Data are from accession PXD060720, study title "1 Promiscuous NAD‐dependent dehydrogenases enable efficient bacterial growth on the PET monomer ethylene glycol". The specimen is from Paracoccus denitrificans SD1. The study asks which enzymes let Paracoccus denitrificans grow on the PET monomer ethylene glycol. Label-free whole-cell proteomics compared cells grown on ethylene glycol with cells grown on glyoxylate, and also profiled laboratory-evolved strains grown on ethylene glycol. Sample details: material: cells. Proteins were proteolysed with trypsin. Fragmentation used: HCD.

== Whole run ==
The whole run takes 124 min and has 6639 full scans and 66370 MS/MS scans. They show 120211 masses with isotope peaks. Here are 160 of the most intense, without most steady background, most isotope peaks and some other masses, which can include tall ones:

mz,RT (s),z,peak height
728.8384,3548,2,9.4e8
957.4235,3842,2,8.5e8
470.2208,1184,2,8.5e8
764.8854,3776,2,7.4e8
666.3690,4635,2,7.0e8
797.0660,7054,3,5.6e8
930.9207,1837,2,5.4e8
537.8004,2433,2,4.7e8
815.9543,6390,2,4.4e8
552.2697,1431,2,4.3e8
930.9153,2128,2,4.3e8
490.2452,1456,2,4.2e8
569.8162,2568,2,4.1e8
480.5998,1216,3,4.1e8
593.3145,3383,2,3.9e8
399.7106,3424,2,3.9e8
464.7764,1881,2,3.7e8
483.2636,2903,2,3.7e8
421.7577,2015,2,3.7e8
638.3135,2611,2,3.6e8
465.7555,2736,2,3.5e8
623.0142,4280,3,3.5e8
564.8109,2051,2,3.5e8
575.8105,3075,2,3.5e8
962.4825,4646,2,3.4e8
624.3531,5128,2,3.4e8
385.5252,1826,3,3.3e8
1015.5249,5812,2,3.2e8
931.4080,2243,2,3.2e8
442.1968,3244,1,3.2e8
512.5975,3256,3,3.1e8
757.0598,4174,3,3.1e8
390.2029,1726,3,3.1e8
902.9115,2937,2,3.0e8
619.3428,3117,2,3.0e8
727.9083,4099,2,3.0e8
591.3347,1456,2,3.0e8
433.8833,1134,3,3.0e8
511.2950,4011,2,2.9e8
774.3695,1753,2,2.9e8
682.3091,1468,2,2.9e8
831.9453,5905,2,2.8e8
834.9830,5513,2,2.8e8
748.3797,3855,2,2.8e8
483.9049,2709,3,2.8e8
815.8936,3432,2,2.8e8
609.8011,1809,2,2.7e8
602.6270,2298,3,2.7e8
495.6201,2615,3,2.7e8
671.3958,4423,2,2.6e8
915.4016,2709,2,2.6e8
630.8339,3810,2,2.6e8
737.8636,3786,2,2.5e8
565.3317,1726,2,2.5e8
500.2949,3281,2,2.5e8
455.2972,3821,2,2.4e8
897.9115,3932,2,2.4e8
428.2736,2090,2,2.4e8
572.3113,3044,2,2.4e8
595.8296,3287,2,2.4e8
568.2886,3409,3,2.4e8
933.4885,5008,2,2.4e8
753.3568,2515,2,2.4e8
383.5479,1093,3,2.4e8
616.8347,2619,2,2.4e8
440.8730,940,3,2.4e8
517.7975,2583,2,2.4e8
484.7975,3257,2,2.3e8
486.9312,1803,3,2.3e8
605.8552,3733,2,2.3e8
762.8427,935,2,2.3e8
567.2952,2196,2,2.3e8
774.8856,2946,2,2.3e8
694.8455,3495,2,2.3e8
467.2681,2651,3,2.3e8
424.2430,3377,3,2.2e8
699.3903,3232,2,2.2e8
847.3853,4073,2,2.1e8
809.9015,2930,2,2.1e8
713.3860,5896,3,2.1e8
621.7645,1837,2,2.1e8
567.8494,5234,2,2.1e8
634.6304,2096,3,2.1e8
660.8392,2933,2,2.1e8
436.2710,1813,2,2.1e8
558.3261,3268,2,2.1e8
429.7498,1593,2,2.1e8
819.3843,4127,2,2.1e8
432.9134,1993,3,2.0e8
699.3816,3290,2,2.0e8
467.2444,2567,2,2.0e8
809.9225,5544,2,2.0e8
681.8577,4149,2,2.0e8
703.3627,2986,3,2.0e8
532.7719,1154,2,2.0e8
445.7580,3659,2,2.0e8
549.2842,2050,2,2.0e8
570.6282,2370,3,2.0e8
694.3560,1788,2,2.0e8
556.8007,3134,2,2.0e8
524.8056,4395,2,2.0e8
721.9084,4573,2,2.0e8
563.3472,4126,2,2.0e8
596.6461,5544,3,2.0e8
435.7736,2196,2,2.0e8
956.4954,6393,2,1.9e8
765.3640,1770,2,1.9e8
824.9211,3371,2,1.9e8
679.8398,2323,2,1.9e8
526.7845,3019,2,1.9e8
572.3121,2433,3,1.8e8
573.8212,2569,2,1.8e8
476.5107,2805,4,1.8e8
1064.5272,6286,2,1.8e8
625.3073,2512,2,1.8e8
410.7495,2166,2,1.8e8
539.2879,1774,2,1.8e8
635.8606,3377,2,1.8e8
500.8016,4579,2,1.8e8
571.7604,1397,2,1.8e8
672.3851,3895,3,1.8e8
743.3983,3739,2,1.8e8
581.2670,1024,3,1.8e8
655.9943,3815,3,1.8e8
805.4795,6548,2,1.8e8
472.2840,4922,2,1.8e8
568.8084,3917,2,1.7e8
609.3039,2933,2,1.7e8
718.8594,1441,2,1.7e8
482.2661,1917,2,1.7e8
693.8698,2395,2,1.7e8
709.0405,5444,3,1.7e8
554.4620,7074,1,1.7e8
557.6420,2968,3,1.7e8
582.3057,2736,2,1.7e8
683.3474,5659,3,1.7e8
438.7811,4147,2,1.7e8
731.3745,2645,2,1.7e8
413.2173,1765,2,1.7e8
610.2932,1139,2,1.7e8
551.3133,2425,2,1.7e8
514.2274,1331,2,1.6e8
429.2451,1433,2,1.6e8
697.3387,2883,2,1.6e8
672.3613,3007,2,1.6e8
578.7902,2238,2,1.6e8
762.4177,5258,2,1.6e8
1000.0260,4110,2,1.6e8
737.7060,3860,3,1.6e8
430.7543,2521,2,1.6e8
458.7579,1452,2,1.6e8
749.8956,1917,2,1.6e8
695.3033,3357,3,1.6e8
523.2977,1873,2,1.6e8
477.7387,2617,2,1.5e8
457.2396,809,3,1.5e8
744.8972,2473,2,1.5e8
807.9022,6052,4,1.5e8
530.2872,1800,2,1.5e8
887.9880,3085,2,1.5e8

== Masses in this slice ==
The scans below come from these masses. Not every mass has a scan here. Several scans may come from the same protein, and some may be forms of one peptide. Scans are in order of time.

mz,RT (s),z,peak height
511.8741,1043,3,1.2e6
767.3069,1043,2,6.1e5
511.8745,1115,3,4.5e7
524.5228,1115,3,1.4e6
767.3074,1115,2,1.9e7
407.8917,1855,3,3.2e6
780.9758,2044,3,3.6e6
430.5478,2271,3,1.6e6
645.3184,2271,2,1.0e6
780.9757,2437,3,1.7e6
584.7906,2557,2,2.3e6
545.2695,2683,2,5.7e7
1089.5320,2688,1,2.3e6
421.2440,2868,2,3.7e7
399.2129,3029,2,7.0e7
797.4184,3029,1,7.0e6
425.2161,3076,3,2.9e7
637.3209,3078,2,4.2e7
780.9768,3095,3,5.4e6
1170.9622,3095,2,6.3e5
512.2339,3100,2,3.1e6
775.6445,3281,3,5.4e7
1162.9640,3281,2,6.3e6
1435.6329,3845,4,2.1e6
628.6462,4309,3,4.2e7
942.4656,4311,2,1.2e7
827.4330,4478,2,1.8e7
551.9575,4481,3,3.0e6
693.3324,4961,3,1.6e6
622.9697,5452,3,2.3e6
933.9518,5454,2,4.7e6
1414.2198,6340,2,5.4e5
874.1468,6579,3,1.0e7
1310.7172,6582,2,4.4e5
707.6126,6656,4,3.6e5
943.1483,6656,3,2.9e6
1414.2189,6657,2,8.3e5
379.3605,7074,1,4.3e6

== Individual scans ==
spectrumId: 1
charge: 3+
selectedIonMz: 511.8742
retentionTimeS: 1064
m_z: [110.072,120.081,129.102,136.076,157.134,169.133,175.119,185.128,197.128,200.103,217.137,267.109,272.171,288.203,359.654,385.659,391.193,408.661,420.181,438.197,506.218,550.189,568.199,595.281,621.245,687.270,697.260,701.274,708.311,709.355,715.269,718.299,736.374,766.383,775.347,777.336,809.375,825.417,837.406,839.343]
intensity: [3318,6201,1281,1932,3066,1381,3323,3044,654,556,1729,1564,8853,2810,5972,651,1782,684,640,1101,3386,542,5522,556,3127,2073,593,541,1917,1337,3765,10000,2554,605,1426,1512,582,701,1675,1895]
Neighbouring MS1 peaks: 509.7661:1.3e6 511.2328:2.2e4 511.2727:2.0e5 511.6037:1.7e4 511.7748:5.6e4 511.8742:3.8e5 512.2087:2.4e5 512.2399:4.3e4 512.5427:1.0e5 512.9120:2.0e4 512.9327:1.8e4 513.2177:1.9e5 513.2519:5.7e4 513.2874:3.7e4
Candidate: HEDADFTPDDSER [99%]
Fragment matches:
110.072	H immonium
120.081	F immonium
175.119	y1+
267.109	b2+
359.654	y6++
391.193	y3+
408.661	b7++
506.218	y4+
550.189	b5-H2O+
568.199	b5+
621.245	y5+
687.270	a6+
697.260	b6-H2O+
701.274	y6-NH3+
715.269	b6+
718.299	y6+

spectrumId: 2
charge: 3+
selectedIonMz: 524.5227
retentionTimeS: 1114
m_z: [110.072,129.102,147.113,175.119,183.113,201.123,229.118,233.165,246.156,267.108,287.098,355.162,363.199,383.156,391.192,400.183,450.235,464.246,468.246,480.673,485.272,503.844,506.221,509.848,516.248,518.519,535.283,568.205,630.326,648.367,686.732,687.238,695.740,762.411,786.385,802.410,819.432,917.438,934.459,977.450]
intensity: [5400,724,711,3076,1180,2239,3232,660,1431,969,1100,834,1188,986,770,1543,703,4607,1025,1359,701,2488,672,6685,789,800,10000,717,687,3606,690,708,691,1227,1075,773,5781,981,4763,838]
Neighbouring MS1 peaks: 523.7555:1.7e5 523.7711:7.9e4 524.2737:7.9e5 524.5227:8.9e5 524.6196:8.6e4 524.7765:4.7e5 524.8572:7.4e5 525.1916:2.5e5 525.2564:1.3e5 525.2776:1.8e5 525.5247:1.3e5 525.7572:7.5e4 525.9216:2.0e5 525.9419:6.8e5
Candidate: HEDADFTPDDSER, carrying a calcium ion in place of two protons (+37.947 Da) at an undetermined site [40%]
Fragment matches:
110.072	H immonium
175.119	y1+
267.108	b2+
391.192	y3+
506.221	y4+
518.519	parent-H2O+++
568.205	b5+

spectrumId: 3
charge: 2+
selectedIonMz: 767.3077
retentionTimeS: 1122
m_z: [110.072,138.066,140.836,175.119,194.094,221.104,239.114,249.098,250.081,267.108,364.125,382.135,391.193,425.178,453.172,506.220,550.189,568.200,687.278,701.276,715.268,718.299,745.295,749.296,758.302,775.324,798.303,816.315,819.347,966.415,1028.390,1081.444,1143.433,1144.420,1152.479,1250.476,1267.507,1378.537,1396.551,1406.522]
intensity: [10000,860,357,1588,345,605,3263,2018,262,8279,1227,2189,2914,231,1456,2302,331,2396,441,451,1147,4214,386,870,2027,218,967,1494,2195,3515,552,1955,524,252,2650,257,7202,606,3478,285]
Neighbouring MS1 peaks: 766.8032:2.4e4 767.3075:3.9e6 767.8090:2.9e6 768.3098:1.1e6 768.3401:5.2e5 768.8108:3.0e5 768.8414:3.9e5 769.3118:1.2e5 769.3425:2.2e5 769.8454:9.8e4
The same neutral mass as scan 1, in a different charge state. The peaks in common include scan 1's b2+, b5+, b6+, y1+, y3+, y4+ and y6+.
Candidate: HEDADFTPDDSER [99%]
Fragment matches:
110.072	H immonium
175.119	y1+
239.114	a2+
249.098	b2-H2O+
267.108	b2+
364.125	b3-H2O+
382.135	b3+
391.193	y3+
425.178	a4+
453.172	b4+
506.220	y4+
550.189	b5-H2O+
568.200	b5+
687.278	a6+
701.276	y6-NH3+
715.268	b6+
718.299	y6+
758.302	parent-H2O++
798.303	b7-H2O+
816.315	b7+
819.347	y7+
966.415	y8+
1028.390	b9+
1081.444	y9+
1152.479	y10+
1250.476	y11-NH3+
1267.507	y11+
1378.537	y12-H2O+
1396.551	y12+

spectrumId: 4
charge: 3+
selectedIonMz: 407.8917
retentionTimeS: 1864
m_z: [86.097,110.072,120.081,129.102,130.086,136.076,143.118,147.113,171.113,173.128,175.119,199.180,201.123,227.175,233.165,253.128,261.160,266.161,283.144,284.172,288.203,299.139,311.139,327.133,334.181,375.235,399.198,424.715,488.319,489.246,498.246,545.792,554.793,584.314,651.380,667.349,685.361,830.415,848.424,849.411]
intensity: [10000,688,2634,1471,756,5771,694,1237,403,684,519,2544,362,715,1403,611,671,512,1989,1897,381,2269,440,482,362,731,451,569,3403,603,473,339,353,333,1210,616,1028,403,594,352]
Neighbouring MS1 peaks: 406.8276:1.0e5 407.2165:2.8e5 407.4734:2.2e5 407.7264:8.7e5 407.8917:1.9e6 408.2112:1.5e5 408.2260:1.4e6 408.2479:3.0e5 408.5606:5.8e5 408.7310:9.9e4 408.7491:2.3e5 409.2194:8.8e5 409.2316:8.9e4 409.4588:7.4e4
Candidate: ILFYTGKN(+0.98)HK [99%]
Fragment matches:
86.097	L/I immonium
110.072	H immonium
120.081	F immonium
129.102	y1-H2O+
130.086	y1-NH3+
136.076	Y immonium
147.113	y1+
199.180	a2+
227.175	b2+
233.165	LF-CO internal
261.160	LF internal
266.161	y2-H2O+
283.144	FY-CO internal
284.172	y2+
311.139	FY internal
334.181	y6-H2O++
399.198	y3+
424.715	y7++
489.246	y8-H2O++
498.246	y8++
545.792	y9-H2O++
554.793	y9++
584.314	y5+
667.349	y6-H2O+
685.361	y6+
830.415	y7-H2O+
848.424	y7+

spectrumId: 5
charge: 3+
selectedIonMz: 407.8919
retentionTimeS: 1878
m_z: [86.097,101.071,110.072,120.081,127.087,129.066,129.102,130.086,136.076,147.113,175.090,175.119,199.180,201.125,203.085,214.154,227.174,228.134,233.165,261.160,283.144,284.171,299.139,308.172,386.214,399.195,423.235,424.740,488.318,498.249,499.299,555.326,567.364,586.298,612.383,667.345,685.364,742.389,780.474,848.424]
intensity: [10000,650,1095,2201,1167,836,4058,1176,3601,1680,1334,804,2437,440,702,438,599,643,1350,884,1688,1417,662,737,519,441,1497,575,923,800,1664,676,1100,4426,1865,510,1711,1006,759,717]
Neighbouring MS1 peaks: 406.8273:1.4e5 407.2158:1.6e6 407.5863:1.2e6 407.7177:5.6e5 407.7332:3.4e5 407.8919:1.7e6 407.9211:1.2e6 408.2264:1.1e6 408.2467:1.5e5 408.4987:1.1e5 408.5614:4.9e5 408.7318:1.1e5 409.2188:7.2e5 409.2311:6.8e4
Same precursor as scan 4 and at about the same time. The peaks in common include scan 4's b2+, y1+, y2+, y3+, y6+, y7+ and y8++.
Candidate: ILFYTGKN(+0.98)HK [99%]
Fragment matches:
86.097	L/I immonium
110.072	H immonium
120.081	F immonium
129.102	y1-H2O+
130.086	y1-NH3+
136.076	Y immonium
147.113	y1+
199.180	a2+
227.174	b2+
233.165	LF-CO internal
261.160	LF internal
284.171	y2+
399.195	y3+
498.249	y8++
667.345	y6-H2O+
685.364	y6+
848.424	y7+

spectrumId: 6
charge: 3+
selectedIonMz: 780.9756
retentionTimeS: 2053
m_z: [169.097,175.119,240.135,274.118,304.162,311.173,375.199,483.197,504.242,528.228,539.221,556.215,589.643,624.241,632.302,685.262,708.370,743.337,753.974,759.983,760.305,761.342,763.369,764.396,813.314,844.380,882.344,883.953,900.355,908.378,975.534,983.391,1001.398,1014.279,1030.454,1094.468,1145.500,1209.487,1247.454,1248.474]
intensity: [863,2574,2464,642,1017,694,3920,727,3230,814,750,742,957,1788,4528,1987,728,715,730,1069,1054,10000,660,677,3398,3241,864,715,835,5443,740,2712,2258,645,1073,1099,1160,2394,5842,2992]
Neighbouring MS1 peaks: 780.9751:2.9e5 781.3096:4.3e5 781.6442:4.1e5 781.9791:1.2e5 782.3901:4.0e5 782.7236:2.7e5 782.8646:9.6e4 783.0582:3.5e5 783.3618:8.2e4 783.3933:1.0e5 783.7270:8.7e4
Candidate: MGETHEGASTMDWM(+15.99)EQEAER [99%]
Fragment matches:
175.119	y1+
304.162	y2+
375.199	y3+
504.242	y4+
528.228	a5+
539.221	y8-NH3++
556.215	b5+
624.241	b12++
632.302	y5+
685.262	b6+
743.337	y6-H2O+
761.342	y6+
813.314	b8+
844.380	y7-CH4SO+
882.344	b9-H2O+
900.355	b9+
908.378	y7+
983.391	b10-H2O+
1001.398	b10+
1030.454	y8-CH4SO+
1094.468	y8+
1209.487	y9+
1247.454	b12+

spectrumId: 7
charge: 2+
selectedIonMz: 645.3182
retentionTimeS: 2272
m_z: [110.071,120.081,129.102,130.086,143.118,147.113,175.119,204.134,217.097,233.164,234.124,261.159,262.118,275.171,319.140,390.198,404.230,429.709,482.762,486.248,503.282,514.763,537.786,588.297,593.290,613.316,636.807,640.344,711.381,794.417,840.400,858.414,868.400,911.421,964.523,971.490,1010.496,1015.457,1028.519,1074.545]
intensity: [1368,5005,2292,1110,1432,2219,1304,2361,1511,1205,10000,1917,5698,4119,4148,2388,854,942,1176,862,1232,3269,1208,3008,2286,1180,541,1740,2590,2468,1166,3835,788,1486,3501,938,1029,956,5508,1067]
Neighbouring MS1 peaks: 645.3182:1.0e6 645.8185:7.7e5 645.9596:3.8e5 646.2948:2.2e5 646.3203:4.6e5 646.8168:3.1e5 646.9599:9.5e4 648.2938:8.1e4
Candidate: NFGIM(+15.99)AHIDAGK [99%]
Fragment matches:
110.071	H immonium
120.081	F immonium
129.102	y1-H2O+
130.086	y1-NH3+
147.113	y1+
204.134	y2+
234.124	a2+
262.118	b2+
275.171	y3+
319.140	b3+
390.198	y4+
429.709	y8++
482.762	y10-CH4SO++
486.248	y9++
503.282	y5+
514.763	y10++
588.297	y11++
613.316	parent-CH4SO++
636.807	parent-NH3++
640.344	y6+
711.381	y7+
794.417	y8-CH4SO+
840.400	y8-H2O+
858.414	y8+
964.523	y10-CH4SO+
971.490	y9+
1015.457	b9+
1028.519	y10+

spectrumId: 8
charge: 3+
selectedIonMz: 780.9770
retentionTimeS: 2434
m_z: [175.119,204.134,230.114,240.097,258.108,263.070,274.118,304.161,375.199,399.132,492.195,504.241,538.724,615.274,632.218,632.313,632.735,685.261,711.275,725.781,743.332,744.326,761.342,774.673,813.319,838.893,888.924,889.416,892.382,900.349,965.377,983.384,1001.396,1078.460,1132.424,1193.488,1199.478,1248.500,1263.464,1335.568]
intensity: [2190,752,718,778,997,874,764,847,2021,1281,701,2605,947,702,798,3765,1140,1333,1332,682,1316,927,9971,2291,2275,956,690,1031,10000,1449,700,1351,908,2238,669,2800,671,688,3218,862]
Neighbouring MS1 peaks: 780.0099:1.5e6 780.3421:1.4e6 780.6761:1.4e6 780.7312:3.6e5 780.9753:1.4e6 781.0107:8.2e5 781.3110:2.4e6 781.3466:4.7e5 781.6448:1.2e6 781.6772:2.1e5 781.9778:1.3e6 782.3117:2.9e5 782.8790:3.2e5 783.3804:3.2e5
The same precursor as scan 6, but 6 min later. A modification may sit on another residue here, which would move the fragments between the two sites. Recurring here: that scan's b8+, b9+, b10+, y1+, y2+, y3+, y4+ and y6+.
Candidate: MGETHEGASTM(+15.99)DWMEQEAER [99%]
Fragment matches:
175.119	y1+
230.114	EQ-CO internal
240.097	EQ-H2O internal
258.108	EQ internal
263.070	M(+15.99)D internal
304.161	y2+
375.199	y3+
492.195	b10-H2O++
504.241	y4+
615.274	y5-NH3+
685.261	b6+
743.332	y6-H2O+
761.342	y6+
813.319	b8+
892.382	y7+
900.349	b9+
983.384	b10-H2O+
1001.396	b10+
1078.460	y8+
1193.488	y9+
1263.464	b12+

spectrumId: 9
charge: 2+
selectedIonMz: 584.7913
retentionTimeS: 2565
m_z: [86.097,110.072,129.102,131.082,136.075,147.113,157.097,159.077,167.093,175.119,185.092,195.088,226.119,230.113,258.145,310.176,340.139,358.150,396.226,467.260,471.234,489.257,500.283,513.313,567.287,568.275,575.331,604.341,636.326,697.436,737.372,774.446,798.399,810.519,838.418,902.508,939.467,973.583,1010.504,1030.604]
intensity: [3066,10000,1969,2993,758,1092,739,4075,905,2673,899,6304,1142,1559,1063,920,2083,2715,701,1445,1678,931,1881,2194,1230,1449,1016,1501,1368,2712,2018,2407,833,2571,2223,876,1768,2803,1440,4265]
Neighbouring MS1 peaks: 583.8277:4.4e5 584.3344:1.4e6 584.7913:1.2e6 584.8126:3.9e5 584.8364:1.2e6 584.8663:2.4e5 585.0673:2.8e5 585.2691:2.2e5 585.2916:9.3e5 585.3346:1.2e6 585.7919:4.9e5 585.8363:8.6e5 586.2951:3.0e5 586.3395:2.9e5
Candidate: SAATTTFWQR [99%]
Fragment matches:
131.082	a2+
159.077	b2+
175.119	y1+
230.113	b3+
489.257	y3+
636.326	y4+
737.372	y5+
838.418	y6+
939.467	y7+
1010.504	y8+

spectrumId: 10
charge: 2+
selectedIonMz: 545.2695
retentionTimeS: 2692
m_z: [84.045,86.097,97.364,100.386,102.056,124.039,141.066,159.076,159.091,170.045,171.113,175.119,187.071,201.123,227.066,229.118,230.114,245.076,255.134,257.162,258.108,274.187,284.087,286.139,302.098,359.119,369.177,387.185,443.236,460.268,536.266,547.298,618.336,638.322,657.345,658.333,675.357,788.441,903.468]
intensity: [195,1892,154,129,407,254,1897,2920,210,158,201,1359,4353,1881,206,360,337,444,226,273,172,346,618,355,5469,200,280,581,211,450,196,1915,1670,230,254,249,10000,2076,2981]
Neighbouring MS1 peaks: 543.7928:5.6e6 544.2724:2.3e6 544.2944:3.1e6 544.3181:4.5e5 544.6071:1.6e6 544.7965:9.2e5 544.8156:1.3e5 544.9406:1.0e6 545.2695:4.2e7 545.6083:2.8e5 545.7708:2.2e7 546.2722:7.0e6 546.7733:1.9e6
Candidate: GEDLGASWVR [99%]
Fragment matches:
84.045	E-H2O immonium
86.097	L/I immonium
102.056	E immonium
159.076	a2+
159.091	W immonium
171.113	LG internal
175.119	y1+
187.071	b2+
201.123	DL-CO internal
227.066	ED-H2O internal
229.118	DL internal
245.076	ED internal
257.162	y2-NH3+
274.187	y2+
284.087	b3-H2O+
286.139	DLG internal
302.098	b3+
443.236	y3-NH3+
460.268	y3+
536.266	parent-H2O++
547.298	y4+
618.336	y5+
657.345	y6-H2O+
658.333	y6-NH3+
675.357	y6+
788.441	y7+
903.468	y8+

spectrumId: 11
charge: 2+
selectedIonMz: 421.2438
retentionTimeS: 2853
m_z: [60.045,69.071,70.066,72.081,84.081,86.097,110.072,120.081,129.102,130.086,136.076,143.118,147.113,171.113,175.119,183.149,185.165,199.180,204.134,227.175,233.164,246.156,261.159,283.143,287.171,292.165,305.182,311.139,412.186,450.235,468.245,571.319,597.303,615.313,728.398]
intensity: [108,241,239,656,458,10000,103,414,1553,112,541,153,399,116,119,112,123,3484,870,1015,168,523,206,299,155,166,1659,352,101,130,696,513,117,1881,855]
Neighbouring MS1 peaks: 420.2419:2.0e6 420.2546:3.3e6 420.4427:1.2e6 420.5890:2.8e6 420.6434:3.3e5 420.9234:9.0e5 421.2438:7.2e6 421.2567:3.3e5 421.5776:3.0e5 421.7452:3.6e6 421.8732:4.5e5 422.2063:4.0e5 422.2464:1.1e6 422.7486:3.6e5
Against scan 4, this peptide measures about 380.18 Da lighter. Recurring here: scan 4's b2+ and y1+. Shifted by that mass: that scan's y5+ to 204.134 (y2+ here), y6+ to 305.182 (y3+ here), y7+ to 468.245 (y4+ here).
Candidate: ILFYTGK [99%]
Fragment matches:
84.081	K-NH3 immonium
86.097	L/I immonium
120.081	F immonium
129.102	y1-H2O+
130.086	y1-NH3+
136.076	Y immonium
147.113	y1+
199.180	a2+
204.134	y2+
227.175	b2+
233.164	LF-CO internal
261.159	LF internal
283.143	FY-CO internal
287.171	y3-H2O+
305.182	y3+
311.139	FY internal
412.186	FYT internal
450.235	y4-H2O+
468.245	y4+
597.303	y5-H2O+
615.313	y5+
728.398	y6+

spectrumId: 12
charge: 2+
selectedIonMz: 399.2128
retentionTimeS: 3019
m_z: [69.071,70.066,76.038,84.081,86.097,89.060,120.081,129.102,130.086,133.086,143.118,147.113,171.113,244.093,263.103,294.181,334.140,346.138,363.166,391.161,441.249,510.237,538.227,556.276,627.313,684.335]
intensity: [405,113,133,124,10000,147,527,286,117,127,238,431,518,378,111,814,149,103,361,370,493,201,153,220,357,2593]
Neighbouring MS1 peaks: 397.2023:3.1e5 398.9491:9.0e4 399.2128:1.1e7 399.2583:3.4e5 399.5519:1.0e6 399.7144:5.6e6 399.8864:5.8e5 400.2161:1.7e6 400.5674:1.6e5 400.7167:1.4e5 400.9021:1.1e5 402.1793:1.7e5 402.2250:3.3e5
Candidate: IGADFFK [99%]
Fragment matches:
84.081	K-NH3 immonium
86.097	L/I immonium
120.081	F immonium
129.102	y1-H2O+
130.086	y1-NH3+
143.118	a2+
147.113	y1+
171.113	b2+
244.093	GAD internal
263.103	DF internal
294.181	y2+
334.140	ADF internal
391.161	GADF internal
441.249	y3+
556.276	y4+
627.313	y5+
684.335	y6+

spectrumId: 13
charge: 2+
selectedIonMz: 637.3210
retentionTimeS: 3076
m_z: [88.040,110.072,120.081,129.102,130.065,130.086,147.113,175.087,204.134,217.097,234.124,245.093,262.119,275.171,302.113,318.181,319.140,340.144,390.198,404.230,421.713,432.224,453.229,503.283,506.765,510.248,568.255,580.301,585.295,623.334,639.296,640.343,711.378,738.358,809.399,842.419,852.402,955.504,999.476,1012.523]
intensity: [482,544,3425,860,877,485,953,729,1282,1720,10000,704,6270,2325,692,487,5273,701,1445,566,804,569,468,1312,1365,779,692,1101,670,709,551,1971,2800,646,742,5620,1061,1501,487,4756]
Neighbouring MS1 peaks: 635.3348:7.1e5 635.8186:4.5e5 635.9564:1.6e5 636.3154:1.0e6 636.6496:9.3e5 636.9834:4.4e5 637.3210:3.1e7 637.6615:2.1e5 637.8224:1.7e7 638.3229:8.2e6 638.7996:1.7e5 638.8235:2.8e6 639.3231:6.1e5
Relative to scan 7, this peptide measures about 15.99 Da lighter. Recurring here: scan 7's b3+, y1+, y2+, y3+, y4+, y5+, y6+ and y7+. Moved by the same mass, divided by the ion's charge: that scan's b9+ to 999.476, y8+ to 842.419, y8++ to 421.713, y9+ to 955.504, y10+ to 1012.523.
Candidate: NFGIMAHIDAGK [99%]
Fragment matches:
88.040	D immonium
110.072	H immonium
120.081	F immonium
129.102	y1-H2O+
130.086	y1-NH3+
147.113	y1+
204.134	y2+
234.124	a2+
245.093	b2-NH3+
262.119	b2+
275.171	y3+
302.113	b3-NH3+
318.181	FGI internal
319.140	b3+
340.144	MAH internal
390.198	y4+
404.230	a4+
421.713	y8++
432.224	b4+
453.229	IMAH internal
503.283	y5+
506.765	y10++
580.301	y11++
640.343	y6+
711.378	y7+
842.419	y8+
955.504	y9+
999.476	b9+
1012.523	y10+

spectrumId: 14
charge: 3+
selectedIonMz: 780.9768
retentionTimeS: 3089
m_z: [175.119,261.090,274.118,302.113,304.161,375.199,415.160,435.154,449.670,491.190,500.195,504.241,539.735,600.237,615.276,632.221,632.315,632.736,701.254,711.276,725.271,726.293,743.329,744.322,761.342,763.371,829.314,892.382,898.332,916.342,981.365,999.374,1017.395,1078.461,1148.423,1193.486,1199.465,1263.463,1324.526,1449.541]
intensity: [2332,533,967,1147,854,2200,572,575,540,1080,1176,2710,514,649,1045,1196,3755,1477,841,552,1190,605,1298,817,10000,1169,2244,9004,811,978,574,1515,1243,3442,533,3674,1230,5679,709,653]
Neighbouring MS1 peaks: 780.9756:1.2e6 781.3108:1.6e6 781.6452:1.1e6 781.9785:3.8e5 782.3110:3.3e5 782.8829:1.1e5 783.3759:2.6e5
Same precursor as scan 8, but 11 min later. A modification may sit on another residue here, which would move the fragments between the two sites. The peaks in common include scan 8's y1+, y2+, y3+, y4+, y6+, y7+, y8+ and y9+.
Candidate: M(+15.99)GETHEGASTMDWMEQEAER [99%]
Fragment matches:
175.119	y1+
261.090	ME internal
274.118	DW-CO internal
302.113	DW internal
304.161	y2+
375.199	y3+
415.160	b8++
435.154	b4+
449.670	b9-H2O++
500.195	b10-H2O++
504.241	y4+
539.735	y8++
615.276	y5-NH3+
701.254	b6+
725.271	b13++
743.329	y6-H2O+
744.322	y6-NH3+
761.342	y6+
829.314	b8+
892.382	y7+
898.332	b9-H2O+
916.342	b9+
999.374	b10-H2O+
1017.395	b10+
1078.461	y8+
1148.423	b11+
1193.486	y9+
1199.465	b12-CH4SO+
1263.463	b12+
1324.526	y10+
1449.541	b13+

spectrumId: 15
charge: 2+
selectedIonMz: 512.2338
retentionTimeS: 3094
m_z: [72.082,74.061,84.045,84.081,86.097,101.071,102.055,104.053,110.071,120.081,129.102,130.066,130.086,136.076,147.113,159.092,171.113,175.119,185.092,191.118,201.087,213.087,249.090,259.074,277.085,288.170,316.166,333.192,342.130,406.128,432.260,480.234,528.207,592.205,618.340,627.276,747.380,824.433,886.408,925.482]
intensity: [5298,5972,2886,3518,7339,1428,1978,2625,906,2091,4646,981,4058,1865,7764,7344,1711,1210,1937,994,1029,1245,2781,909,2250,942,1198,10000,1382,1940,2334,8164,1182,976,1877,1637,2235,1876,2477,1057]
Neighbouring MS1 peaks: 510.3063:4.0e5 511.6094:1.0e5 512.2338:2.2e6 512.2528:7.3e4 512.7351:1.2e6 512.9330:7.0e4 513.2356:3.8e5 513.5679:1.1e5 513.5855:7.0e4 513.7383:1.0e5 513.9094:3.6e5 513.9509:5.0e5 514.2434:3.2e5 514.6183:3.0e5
Candidate: M(+15.99)EEWVWK [99%]
Fragment matches:
72.082	V immonium
84.045	E-H2O immonium
84.081	K-NH3 immonium
102.055	E immonium
104.053	M immonium
129.102	y1-H2O+
130.086	y1-NH3+
147.113	y1+
159.092	W immonium
213.087	b2-CH4SO+
249.090	a2+
259.074	b2-H2O+
277.085	b2+
316.166	y2-NH3+
333.192	y2+
342.130	b3-CH4SO+
406.128	b3+
432.260	y3+
480.234	parent-CH4SO++
528.207	b4-CH4SO+
592.205	b4+
618.340	y4+
627.276	b5-CH4SO+
747.380	y5+

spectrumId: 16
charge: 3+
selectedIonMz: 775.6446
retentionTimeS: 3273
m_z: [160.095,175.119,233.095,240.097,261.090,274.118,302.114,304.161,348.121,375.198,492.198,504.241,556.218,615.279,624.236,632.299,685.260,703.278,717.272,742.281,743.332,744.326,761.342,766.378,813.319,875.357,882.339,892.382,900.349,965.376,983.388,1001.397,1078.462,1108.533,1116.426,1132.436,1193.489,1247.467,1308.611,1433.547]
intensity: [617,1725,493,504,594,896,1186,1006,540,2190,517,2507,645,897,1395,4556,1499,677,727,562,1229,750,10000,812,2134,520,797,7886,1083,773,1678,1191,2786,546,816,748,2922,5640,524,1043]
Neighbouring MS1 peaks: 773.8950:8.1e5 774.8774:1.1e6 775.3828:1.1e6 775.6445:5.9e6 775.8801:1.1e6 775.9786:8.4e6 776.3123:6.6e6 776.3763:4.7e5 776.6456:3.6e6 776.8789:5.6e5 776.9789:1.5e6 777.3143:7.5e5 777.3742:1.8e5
Relative to scan 6, this peptide measures about 15.99 Da lighter. Recurring here: that scan's b12+, b12++, y1+, y2+, y3+, y4+, y5+ and y6+. Moved by the same mass: scan 6's y7+ to 892.382, y8+ to 1078.462, y9+ to 1193.489.
Candidate: MGETHEGASTMDWMEQEAER [98%]
Fragment matches:
175.119	y1+
233.095	TM internal
261.090	ME internal
274.118	DW-CO internal
302.114	DW internal
304.161	y2+
348.121	TMD internal
375.198	y3+
492.198	b10-H2O++
504.241	y4+
556.218	b5+
615.279	y5-NH3+
624.236	b12++
632.299	y5+
685.260	b6+
717.272	b13++
742.281	b7+
743.332	y6-H2O+
761.342	y6+
813.319	b8+
875.357	y7-NH3+
882.339	b9-H2O+
892.382	y7+
900.349	b9+
983.388	b10-H2O+
1001.397	b10+
1078.462	y8+
1132.436	b11+
1193.489	y9+
1247.467	b12+
1433.547	b13+

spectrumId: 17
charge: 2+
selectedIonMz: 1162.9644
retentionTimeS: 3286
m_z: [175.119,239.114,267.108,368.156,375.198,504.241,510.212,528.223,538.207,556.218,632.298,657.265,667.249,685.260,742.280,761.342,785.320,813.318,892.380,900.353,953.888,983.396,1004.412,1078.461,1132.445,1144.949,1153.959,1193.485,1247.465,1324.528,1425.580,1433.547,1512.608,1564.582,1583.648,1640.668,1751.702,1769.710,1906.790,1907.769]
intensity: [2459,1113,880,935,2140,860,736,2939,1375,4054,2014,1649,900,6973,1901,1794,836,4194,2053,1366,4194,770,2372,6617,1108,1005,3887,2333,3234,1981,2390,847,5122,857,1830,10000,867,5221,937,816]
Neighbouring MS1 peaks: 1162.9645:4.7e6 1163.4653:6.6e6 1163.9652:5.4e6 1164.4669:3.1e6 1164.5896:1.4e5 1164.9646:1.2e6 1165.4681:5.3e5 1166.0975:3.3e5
Same neutral mass as scan 16, in a different charge state and at about the same time. The peaks in common include that scan's y1+, y3+, y4+, y5+, y6+, y7+, y8+ and y9+.
Candidate: MGETHEGASTMDWMEQEAER [99%]
Fragment matches:
175.119	y1+
239.114	TH internal
267.108	HE internal
368.156	ETH internal
375.198	y3+
504.241	y4+
528.223	a5+
538.207	b5-H2O+
556.218	b5+
632.298	y5+
657.265	a6+
667.249	b6-H2O+
685.260	b6+
742.280	b7+
761.342	y6+
785.320	a8+
813.318	b8+
892.380	y7+
900.353	b9+
953.888	y16++
983.396	b10-H2O+
1004.412	y17++
1078.461	y8+
1132.445	b11+
1153.959	parent-H2O++
1193.485	y9+
1247.465	b12+
1324.528	y10+
1425.580	y11+
1433.547	b13+
1512.608	y12+
1564.582	b14+
1583.648	y13+
1640.668	y14+
1751.702	y15-H2O+
1769.710	y15+

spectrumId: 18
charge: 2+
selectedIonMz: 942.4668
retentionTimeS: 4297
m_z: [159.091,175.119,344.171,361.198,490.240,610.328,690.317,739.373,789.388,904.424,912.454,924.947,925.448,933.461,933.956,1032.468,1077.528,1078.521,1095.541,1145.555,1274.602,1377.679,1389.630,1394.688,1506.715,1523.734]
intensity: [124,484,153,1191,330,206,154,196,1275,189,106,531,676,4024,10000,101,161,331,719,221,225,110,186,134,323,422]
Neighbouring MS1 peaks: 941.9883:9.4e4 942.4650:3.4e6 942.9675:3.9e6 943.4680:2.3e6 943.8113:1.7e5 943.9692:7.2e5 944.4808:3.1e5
Candidate: QPIRDELQDVAEEWR [99%]
Fragment matches:
159.091	W immonium
175.119	y1+
344.171	y2-NH3+
361.198	y2+
490.240	y3+
610.328	b5+
690.317	y5+
739.373	b6+
789.388	y6+
904.424	y7+
933.461	parent-H2O++
933.956	parent-NH3++
1032.468	y8+
1077.528	b9-H2O+
1078.521	b9-NH3+
1095.541	b9+
1145.555	y9+
1274.602	y10+
1389.630	y11+
1394.688	b12+
1506.715	b13-NH3+
1523.734	b13+

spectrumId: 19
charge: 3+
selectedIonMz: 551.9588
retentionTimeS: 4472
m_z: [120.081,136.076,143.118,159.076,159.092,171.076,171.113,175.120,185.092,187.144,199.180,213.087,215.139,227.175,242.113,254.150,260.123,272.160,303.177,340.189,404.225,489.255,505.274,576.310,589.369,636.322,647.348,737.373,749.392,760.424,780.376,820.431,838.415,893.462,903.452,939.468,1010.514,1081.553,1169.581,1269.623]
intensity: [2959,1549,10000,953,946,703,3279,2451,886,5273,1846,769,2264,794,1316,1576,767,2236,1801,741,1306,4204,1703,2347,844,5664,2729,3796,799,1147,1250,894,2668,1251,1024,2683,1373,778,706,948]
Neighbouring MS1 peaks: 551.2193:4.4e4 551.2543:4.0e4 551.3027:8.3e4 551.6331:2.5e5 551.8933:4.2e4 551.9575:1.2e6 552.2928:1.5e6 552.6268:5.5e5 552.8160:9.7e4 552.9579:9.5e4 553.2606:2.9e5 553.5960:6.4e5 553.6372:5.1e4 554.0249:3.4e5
Compared with scan 9, this peptide measures about 485.29 Da heavier. Shared peaks include that scan's y1+, y3+, y4+, y5+, y6+, y7+ and y8+.
Candidate: GITITSAATTTFWQR [99%]
Fragment matches:
120.081	F immonium
143.118	a2+
159.076	SA internal
159.092	W immonium
171.113	b2+
175.120	y1+
187.144	IT-CO internal
215.139	IT internal
242.113	TSA-H2O internal
254.150	b3-H2O+
260.123	TSA internal
272.160	b3+
303.177	y2+
489.255	y3+
636.322	y4+
737.373	y5+
838.415	y6+
939.468	y7+
1010.514	y8+
1081.553	y9+
1269.623	y11+

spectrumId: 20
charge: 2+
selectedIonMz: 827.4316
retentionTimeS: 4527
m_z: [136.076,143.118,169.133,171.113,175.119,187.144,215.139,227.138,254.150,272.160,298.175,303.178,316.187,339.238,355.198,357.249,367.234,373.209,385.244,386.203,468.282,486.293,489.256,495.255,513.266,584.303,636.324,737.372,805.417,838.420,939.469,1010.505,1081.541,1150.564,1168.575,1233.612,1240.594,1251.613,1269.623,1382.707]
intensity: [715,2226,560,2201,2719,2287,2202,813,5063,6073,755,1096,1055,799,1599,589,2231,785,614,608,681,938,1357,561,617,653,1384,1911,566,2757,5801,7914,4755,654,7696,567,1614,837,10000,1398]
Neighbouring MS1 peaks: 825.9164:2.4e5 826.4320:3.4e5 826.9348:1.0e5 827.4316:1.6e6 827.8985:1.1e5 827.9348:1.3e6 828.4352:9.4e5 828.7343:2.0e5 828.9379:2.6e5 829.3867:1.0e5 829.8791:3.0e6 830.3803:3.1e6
The same neutral mass as scan 19, in a different charge state. Recurring here: scan 19's y3+, y4+, y5+, y6+, y7+, y8+, y9+ and y11+.
Candidate: GITITSAATTTFWQR [99%]
Fragment matches:
143.118	a2+
171.113	b2+
175.119	y1+
187.144	IT-CO internal
215.139	IT internal
254.150	b3-H2O+
272.160	b3+
298.175	TIT-H2O internal
303.178	y2+
316.187	TIT internal
357.249	a4+
367.234	b4-H2O+
373.209	ITSA internal
385.244	b4+
468.282	b5-H2O+
486.293	b5+
489.256	y3+
636.324	y4+
737.372	y5+
838.420	y6+
939.469	y7+
1010.505	y8+
1081.541	y9+
1150.564	y10-H2O+
1168.575	y10+
1251.613	y11-H2O+
1269.623	y11+
1382.707	y12+

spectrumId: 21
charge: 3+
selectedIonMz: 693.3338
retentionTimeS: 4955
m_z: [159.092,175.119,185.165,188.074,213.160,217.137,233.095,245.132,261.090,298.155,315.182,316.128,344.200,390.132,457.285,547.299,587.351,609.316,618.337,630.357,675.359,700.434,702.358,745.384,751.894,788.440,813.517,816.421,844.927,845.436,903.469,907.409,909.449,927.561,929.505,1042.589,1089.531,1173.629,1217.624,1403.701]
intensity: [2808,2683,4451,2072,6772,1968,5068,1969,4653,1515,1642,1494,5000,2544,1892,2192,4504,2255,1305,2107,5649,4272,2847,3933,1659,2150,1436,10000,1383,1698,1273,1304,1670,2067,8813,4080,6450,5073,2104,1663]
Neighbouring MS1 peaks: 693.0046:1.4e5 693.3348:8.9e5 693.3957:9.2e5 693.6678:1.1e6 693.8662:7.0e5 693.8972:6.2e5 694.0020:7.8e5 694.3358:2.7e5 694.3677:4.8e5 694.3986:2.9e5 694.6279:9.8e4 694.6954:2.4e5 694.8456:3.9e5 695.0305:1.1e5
Compared with scan 10, the neutral mass is about 988.46 Da heavier. Recurring here: that scan's y1+, y4+, y5+, y6+, y7+ and y8+.
Candidate: MEEWVWKGEDLGASWVR [99%]
Fragment matches:
159.092	W immonium
175.119	y1+
233.095	a2+
261.090	b2+
390.132	b3+
547.299	y4+
609.316	y11++
618.337	y5+
675.359	y6+
702.358	y12++
751.894	y13++
788.440	y7+
844.927	y14++
903.469	y8+
909.449	y15++
1089.531	y10+
1217.624	y11+
1403.701	y12+

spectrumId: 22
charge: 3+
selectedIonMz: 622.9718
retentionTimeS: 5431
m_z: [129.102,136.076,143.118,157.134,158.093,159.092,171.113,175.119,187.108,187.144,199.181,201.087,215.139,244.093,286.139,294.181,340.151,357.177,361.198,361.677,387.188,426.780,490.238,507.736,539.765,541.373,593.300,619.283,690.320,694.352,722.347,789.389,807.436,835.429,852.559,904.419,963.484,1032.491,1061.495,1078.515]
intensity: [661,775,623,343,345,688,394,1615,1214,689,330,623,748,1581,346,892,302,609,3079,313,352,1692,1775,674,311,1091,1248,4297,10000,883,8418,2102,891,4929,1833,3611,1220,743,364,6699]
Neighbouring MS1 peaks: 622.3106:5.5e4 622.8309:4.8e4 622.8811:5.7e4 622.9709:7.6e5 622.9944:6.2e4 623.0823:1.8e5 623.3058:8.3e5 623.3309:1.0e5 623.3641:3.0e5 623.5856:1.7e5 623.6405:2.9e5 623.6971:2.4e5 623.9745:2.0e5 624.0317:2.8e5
Against scan 18, this peptide measures about 17.03 Da lighter. The peaks in common include scan 18's y1+, y2+, y3+, y5+, y6+ and y7+. Moved by the same mass: that scan's b5+ to 593.300, b6+ to 722.347, b9+ to 1078.515.
Candidate: (-17.03)-QPIRDELQDVAEEWR [99%]
Fragment matches:
143.118	VA-CO internal
158.093	y1-NH3+
159.092	W immonium
171.113	VA internal
175.119	y1+
201.087	AE internal
244.093	QD internal
286.139	DVA internal
294.181	a3+
357.177	LQD internal
361.198	y2+
361.677	b6++
490.238	y3+
507.736	y8-H2O++
539.765	b9++
593.300	b5+
619.283	y4+
690.320	y5+
694.352	a6+
722.347	b6+
789.389	y6+
807.436	a7+
835.429	b7+
904.419	y7+
963.484	b8+
1061.495	b9-NH3+
1078.515	b9+

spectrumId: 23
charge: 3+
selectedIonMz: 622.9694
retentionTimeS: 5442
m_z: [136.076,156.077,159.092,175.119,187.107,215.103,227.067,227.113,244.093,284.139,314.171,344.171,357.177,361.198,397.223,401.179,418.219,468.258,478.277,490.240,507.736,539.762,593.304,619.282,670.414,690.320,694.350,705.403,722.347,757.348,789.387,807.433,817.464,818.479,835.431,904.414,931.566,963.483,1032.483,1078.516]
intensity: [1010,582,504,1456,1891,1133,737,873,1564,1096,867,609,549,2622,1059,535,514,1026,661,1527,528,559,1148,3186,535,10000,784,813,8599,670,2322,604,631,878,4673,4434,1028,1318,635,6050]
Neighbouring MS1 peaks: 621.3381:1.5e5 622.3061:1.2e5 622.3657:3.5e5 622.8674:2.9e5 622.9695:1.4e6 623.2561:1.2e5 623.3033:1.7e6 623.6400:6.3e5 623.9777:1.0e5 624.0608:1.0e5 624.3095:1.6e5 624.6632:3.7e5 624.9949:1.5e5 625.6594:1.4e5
Same precursor as scan 22 and at about the same time. Shared peaks include that scan's b9++, y1+, y2+, y3+, y4+, y5+, y6+ and y7+.
Candidate: (-17.03)-QPIRDELQDVAEEWR [99%]
Fragment matches:
159.092	W immonium
175.119	y1+
187.107	DV-CO internal
215.103	DV internal
244.093	QD internal
344.171	y2-NH3+
357.177	LQD internal
361.198	y2+
401.179	RDE internal
418.219	b7++
478.277	b4+
490.240	y3+
507.736	y8-H2O++
539.762	b9++
593.304	b5+
619.282	y4+
690.320	y5+
694.350	a6+
722.347	b6+
789.387	y6+
807.433	a7+
835.431	b7+
904.414	y7+
963.483	b8+
1032.483	y8+
1078.516	b9+

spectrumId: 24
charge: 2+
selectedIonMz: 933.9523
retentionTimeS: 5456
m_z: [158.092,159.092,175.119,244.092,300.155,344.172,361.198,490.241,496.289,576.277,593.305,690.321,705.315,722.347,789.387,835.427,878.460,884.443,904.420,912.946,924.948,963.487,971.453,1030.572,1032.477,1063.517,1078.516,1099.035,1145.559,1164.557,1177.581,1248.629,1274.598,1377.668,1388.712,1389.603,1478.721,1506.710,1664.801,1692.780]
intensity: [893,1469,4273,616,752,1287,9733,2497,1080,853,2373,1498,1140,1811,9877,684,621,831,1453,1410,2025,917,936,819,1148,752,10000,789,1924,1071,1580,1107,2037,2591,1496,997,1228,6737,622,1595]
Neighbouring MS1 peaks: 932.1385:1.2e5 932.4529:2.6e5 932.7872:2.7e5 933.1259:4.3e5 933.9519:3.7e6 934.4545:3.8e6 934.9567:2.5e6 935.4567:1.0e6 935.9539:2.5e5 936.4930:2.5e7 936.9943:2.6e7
Same neutral mass as scan 22, at another charge and at about the same time. Shared peaks include that scan's b8+, b9+, y1+, y2+, y3+, y5+, y6+ and y7+.
Candidate: (-17.03)-QPIRDELQDVAEEWR [99%]
Fragment matches:
158.092	y1-NH3+
159.092	W immonium
175.119	y1+
244.092	QD internal
300.155	VAE internal
344.172	y2-NH3+
361.198	y2+
490.241	y3+
576.277	b5-NH3+
593.305	b5+
690.321	y5+
705.315	b6-NH3+
722.347	b6+
789.387	y6+
835.427	b7+
904.420	y7+
924.948	parent-H2O++
963.487	b8+
1032.477	y8+
1078.516	b9+
1145.559	y9+
1177.581	b10+
1248.629	b11+
1274.598	y10+
1377.668	b12+
1478.721	a13+
1506.710	b13+
1664.801	a14+
1692.780	b14+

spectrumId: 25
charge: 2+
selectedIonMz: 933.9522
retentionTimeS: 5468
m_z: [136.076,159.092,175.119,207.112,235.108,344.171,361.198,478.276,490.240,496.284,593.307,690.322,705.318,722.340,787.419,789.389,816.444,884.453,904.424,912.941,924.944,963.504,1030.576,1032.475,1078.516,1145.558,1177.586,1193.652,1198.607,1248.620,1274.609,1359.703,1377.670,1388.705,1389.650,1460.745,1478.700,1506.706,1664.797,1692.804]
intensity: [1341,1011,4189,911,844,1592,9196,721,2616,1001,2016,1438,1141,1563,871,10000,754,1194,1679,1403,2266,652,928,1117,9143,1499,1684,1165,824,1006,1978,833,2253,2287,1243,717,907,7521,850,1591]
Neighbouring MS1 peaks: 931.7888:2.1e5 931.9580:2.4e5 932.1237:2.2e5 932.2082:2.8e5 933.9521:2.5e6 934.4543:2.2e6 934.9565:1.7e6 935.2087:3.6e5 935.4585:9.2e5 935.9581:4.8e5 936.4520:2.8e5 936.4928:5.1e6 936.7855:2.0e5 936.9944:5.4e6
The same precursor as scan 24 and at about the same time. Shared peaks include scan 24's y2+, y3+, y5+, y6+, y7+, y8+, y9+ and y10+.
Candidate: (-17.03)-QPIRDELQDVAEEWR [99%]
Fragment matches:
159.092	W immonium
175.119	y1+
344.171	y2-NH3+
361.198	y2+
478.276	b4+
490.240	y3+
593.307	b5+
690.322	y5+
705.318	b6-NH3+
722.340	b6+
789.389	y6+
904.424	y7+
924.944	parent-H2O++
1032.475	y8+
1078.516	b9+
1145.558	y9+
1177.586	b10+
1248.620	b11+
1274.609	y10+
1377.670	b12+
1506.706	b13+
1664.797	a14+
1692.804	b14+

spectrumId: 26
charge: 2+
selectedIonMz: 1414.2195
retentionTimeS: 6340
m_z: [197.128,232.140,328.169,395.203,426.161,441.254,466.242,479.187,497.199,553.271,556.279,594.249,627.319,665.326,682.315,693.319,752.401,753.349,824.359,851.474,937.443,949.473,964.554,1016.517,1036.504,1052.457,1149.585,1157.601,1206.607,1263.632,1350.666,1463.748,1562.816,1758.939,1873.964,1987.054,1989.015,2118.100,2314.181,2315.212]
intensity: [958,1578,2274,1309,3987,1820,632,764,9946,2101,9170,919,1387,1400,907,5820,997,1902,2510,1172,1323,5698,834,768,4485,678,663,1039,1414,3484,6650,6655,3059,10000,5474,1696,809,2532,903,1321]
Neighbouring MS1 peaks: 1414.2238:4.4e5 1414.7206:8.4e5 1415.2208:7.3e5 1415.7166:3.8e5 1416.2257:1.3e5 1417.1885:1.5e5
Candidate: SLAVLDGAICLLDGNAGVEPQTETVWR [60%]
Fragment matches:
1016.517	y8+

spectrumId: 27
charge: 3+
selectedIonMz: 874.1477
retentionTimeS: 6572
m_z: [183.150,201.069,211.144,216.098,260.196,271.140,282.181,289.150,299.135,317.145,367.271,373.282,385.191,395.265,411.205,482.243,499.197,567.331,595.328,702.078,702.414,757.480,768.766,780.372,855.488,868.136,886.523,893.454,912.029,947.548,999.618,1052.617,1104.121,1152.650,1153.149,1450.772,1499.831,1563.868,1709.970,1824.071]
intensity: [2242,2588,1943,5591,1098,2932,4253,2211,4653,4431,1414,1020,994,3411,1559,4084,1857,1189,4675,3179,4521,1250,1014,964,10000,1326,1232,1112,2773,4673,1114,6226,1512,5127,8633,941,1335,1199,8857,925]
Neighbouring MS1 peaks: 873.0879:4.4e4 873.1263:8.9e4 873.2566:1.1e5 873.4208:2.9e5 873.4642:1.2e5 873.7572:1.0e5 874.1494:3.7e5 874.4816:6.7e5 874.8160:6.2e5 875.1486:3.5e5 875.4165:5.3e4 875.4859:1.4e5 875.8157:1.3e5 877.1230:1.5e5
Candidate: TGGTPCPIALPIGAEDKLEGIVDLIK [90%]
Fragment matches:
183.150	PI-CO internal
201.069	PC internal
211.144	PI internal
216.098	b3+
260.196	y2+
282.181	PIA internal
289.150	a4+
299.135	b4-H2O+
317.145	b4+
373.282	y3+
385.191	CPIA internal
395.265	PIAL internal
411.205	PCPI internal
482.243	PCPIA internal
499.197	b6-H2O+
595.328	PCPIAL internal
757.480	y7+
780.372	b9-H2O+
855.488	y16++
868.136	parent-H2O+++
886.523	y8+
893.454	b10-H2O+
912.029	y17++
947.548	y18++
1052.617	y20++
1104.121	y21++
1152.650	y22++
1153.149	y22++ isotope
1499.831	y14+
1709.970	y16+

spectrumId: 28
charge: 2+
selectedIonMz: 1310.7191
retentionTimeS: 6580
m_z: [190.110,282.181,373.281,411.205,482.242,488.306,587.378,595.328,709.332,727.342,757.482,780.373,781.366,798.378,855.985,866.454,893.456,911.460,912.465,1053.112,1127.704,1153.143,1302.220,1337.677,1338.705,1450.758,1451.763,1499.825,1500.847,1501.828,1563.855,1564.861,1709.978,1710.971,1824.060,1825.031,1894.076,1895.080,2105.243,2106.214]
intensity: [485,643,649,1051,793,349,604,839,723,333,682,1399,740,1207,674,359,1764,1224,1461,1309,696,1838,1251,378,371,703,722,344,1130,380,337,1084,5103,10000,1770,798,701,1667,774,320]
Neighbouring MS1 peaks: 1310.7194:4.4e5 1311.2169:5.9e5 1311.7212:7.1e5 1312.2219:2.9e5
Same neutral mass as scan 27, in a different charge state and at about the same time. Shared peaks include that scan's y3+, y7+, y14+ and y16+.
Candidate: TGGTPCPIALPIGAEDKLEGIVDLIK [90%]
Fragment matches:
282.181	PIA internal
373.281	y3+
411.205	PCPI internal
482.242	PCPIA internal
488.306	y4+
587.378	y5+
595.328	PCPIAL internal
709.332	b8-H2O+
727.342	b8+
757.482	y7+
780.373	b9-H2O+
798.378	b9+
893.456	b10-H2O+
911.460	b10+
1127.704	y10+
1302.220	parent-NH3++
1499.825	y14+
1709.978	y16+
1710.971	y16+ isotope
1894.076	y18+

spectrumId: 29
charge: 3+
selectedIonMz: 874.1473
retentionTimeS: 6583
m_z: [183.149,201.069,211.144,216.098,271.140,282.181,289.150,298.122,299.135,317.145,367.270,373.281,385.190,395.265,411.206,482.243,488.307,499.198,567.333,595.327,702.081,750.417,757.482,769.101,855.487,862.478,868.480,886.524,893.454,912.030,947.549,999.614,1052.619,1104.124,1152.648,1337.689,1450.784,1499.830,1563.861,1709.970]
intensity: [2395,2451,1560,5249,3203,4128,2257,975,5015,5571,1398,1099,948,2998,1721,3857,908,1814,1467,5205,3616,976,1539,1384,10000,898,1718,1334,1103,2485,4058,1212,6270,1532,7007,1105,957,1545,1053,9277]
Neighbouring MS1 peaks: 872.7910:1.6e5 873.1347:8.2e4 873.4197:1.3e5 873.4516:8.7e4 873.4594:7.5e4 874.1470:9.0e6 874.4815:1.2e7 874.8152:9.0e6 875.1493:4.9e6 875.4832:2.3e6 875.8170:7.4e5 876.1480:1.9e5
Same precursor as scan 27 and at about the same time. Recurring here: that scan's y14+, y16+, y16++, y17++, y18++, y20++, y21++ and y22++.
Candidate: TGGTPCPIALPIGAEDKLEGIVDLIK [90%]
Fragment matches:
183.149	PI-CO internal
201.069	PC internal
211.144	PI internal
216.098	b3+
282.181	PIA internal
289.150	a4+
298.122	PCP internal
299.135	b4-H2O+
317.145	b4+
373.281	y3+
385.190	CPIA internal
395.265	PIAL internal
411.206	PCPI internal
482.243	PCPIA internal
488.307	y4+
499.198	b6-H2O+
595.327	PCPIAL internal
750.417	y14++
757.482	y7+
855.487	y16++
868.480	parent-NH3+++
886.524	y8+
893.454	b10-H2O+
912.030	y17++
947.549	y18++
999.614	y9+
1052.619	y20++
1104.124	y21++
1152.648	y22++
1499.830	y14+
1709.970	y16+

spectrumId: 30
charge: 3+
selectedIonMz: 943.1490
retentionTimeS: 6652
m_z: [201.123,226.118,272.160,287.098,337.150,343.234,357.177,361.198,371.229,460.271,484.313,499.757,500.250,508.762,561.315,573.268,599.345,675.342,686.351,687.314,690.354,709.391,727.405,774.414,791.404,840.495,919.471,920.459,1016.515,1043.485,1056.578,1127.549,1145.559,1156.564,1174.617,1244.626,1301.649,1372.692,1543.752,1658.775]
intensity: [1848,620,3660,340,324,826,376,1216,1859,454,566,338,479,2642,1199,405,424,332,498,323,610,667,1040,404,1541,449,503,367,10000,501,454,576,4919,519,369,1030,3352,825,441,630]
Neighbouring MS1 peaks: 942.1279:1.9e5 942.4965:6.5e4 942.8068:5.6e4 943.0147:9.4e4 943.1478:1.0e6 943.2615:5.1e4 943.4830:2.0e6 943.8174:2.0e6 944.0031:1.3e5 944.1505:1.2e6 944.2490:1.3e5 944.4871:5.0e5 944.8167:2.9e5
Candidate: SLAVLDGAICLLDGNAGVEPQTETVWR [90%]
Fragment matches:
201.123	b2+
226.118	PQ internal
272.160	b3+
287.098	DGN internal
343.234	a4+
357.177	LDGA internal
361.198	y2+
371.229	b4+
460.271	y3+
484.313	b5+
499.757	y8-H2O++
500.250	y8-NH3++
508.762	y8++
561.315	y4+
599.345	b6+
690.354	y5+
709.391	b8-H2O+
727.405	b8+
791.404	y6+
919.471	y7+
1016.515	y8+
1056.578	b11+
1127.549	y9-H2O+
1145.559	y9+
1244.626	y10+
1301.649	y11+
1372.692	y12+
1543.752	y14+
1658.775	y15+

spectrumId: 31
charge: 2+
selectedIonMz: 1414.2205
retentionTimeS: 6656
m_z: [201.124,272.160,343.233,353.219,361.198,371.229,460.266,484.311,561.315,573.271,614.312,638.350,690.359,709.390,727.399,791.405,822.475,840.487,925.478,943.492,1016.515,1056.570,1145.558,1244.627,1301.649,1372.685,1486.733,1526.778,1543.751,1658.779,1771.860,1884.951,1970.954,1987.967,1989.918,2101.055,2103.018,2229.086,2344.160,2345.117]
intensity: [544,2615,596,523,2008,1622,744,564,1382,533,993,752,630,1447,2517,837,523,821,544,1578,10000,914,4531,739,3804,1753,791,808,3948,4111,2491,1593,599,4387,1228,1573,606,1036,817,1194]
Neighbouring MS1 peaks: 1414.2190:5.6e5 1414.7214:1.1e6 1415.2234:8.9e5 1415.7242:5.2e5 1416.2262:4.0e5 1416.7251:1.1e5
The same neutral mass as scan 30, at another charge and at about the same time. The peaks in common include that scan's y6+, y8+, y9+, y10+, y11+, y12+, y14+ and y15+.
Candidate: SLAVLDGAICLLDGNAGVEPQTETVWR [90%]
Fragment matches:
201.124	b2+
272.160	b3+
343.233	a4+
353.219	b4-H2O+
361.198	y2+
371.229	b4+
460.266	y3+
484.311	b5+
561.315	y4+
638.350	b7-H2O+
690.359	y5+
709.390	b8-H2O+
727.399	b8+
791.405	y6+
822.475	b9-H2O+
840.487	b9+
925.478	b10-H2O+
943.492	b10+
1016.515	y8+
1056.570	b11+
1145.558	y9+
1244.627	y10+
1301.649	y11+
1372.685	y12+
1486.733	y13+
1526.778	b16+
1543.751	y14+
1658.779	y15+
1771.860	y16+
1884.951	y17+
1987.967	y18+
2101.055	y19+
2229.086	y21+

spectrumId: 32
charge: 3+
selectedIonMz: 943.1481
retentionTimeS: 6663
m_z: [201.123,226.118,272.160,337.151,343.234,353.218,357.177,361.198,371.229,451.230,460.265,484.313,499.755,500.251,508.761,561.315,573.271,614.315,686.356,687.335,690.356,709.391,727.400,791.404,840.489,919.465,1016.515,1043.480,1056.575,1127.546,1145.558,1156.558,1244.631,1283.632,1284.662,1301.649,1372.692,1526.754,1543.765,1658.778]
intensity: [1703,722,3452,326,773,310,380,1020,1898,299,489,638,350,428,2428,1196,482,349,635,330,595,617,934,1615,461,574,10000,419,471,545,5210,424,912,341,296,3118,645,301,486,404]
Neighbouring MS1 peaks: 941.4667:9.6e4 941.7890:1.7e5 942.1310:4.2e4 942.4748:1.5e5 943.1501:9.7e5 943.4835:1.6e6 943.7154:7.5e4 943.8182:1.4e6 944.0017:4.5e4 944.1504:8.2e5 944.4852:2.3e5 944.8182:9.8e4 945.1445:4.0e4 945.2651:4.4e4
The same precursor as scan 30 and at about the same time. The peaks in common include scan 30's y7+, y8+, y8++, y9+, y10+, y11+, y12+ and y15+.
Candidate: SLAVLDGAICLLDGNAGVEPQTETVWR [90%]
Fragment matches:
201.123	b2+
226.118	PQ internal
272.160	b3+
343.234	a4+
353.218	b4-H2O+
357.177	LDGA internal
361.198	y2+
371.229	b4+
451.230	y7-H2O++
460.265	y3+
484.313	b5+
499.755	y8-H2O++
500.251	y8-NH3++
508.761	y8++
561.315	y4+
690.356	y5+
709.391	b8-H2O+
727.400	b8+
791.404	y6+
840.489	b9+
919.465	y7+
1016.515	y8+
1056.575	b11+
1127.546	y9-H2O+
1145.558	y9+
1244.631	y10+
1283.632	y11-H2O+
1301.649	y11+
1372.692	y12+
1658.778	y15+

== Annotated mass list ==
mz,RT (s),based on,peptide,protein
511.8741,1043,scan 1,HEDADFTPDDSER,fusA
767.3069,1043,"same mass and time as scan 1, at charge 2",HEDADFTPDDSER,fusA
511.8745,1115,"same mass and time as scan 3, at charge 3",HEDADFTPDDSER,fusA
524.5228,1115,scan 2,"HEDADFTPDDSER and a calcium ion in place of two protons (+37.947 Da), position not fixed by the fragments (only a guess)","fusA, if the peptide is right"
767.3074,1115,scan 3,HEDADFTPDDSER,fusA
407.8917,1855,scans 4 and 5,ILFYTGKN(+0.98)HK,fusA
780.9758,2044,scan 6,MGETHEGASTMDWM(+15.99)EQEAER,fusA
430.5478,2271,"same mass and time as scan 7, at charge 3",NFGIM(+15.99)AHIDAGK,fusA
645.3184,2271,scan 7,NFGIM(+15.99)AHIDAGK,fusA
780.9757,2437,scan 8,MGETHEGASTM(+15.99)DWMEQEAER,fusA
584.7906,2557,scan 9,SAATTTFWQR,fusA
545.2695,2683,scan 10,GEDLGASWVR,fusA
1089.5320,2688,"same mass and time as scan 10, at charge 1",GEDLGASWVR,fusA
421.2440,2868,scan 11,ILFYTGK,fusA
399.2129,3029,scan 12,IGADFFK,fusA
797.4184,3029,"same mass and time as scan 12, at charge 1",IGADFFK,fusA
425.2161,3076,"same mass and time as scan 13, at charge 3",NFGIMAHIDAGK,fusA
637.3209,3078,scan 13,NFGIMAHIDAGK,fusA
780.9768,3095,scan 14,M(+15.99)GETHEGASTMDWMEQEAER,fusA
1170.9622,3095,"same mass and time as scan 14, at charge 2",M(+15.99)GETHEGASTMDWMEQEAER,fusA
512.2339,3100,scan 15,M(+15.99)EEWVWK,fusA
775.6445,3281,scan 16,MGETHEGASTMDWMEQEAER,fusA
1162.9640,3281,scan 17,MGETHEGASTMDWMEQEAER,fusA
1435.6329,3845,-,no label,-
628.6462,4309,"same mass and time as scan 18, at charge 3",QPIRDELQDVAEEWR,fusA
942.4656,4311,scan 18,QPIRDELQDVAEEWR,fusA
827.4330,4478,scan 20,GITITSAATTTFWQR,fusA
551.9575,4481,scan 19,GITITSAATTTFWQR,fusA
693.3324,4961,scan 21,MEEWVWKGEDLGASWVR,fusA
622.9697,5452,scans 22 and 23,(-17.03)-QPIRDELQDVAEEWR,fusA
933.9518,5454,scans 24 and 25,(-17.03)-QPIRDELQDVAEEWR,fusA
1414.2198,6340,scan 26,SLAVLDGAICLLDGNAGVEPQTETVWR (uncertain),"fusA, if the peptide is right"
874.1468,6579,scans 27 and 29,TGGTPCPIALPIGAEDKLEGIVDLIK,fusA
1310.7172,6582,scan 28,TGGTPCPIALPIGAEDKLEGIVDLIK,fusA
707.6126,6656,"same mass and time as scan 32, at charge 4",SLAVLDGAICLLDGNAGVEPQTETVWR,fusA
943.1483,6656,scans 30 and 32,SLAVLDGAICLLDGNAGVEPQTETVWR,fusA
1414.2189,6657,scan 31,SLAVLDGAICLLDGNAGVEPQTETVWR,fusA
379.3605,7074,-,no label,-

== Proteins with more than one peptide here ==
- Scans 1, 3, 4, 5, 6, 7, 8, 9, 10, 11, 12, 13, 14, 15, 16, 17, 18, 19, 20, 21, 22, 23, 24, 25, 27, 28, 29, 30, 31 and 32: 14 peptides of Elongation factor G (fusA, A1B023). These scans cover residues 12-23, 30-87, 108-134, 153-159 and 168-225 of its 707 residues. Scans 2 and 26 may belong here too.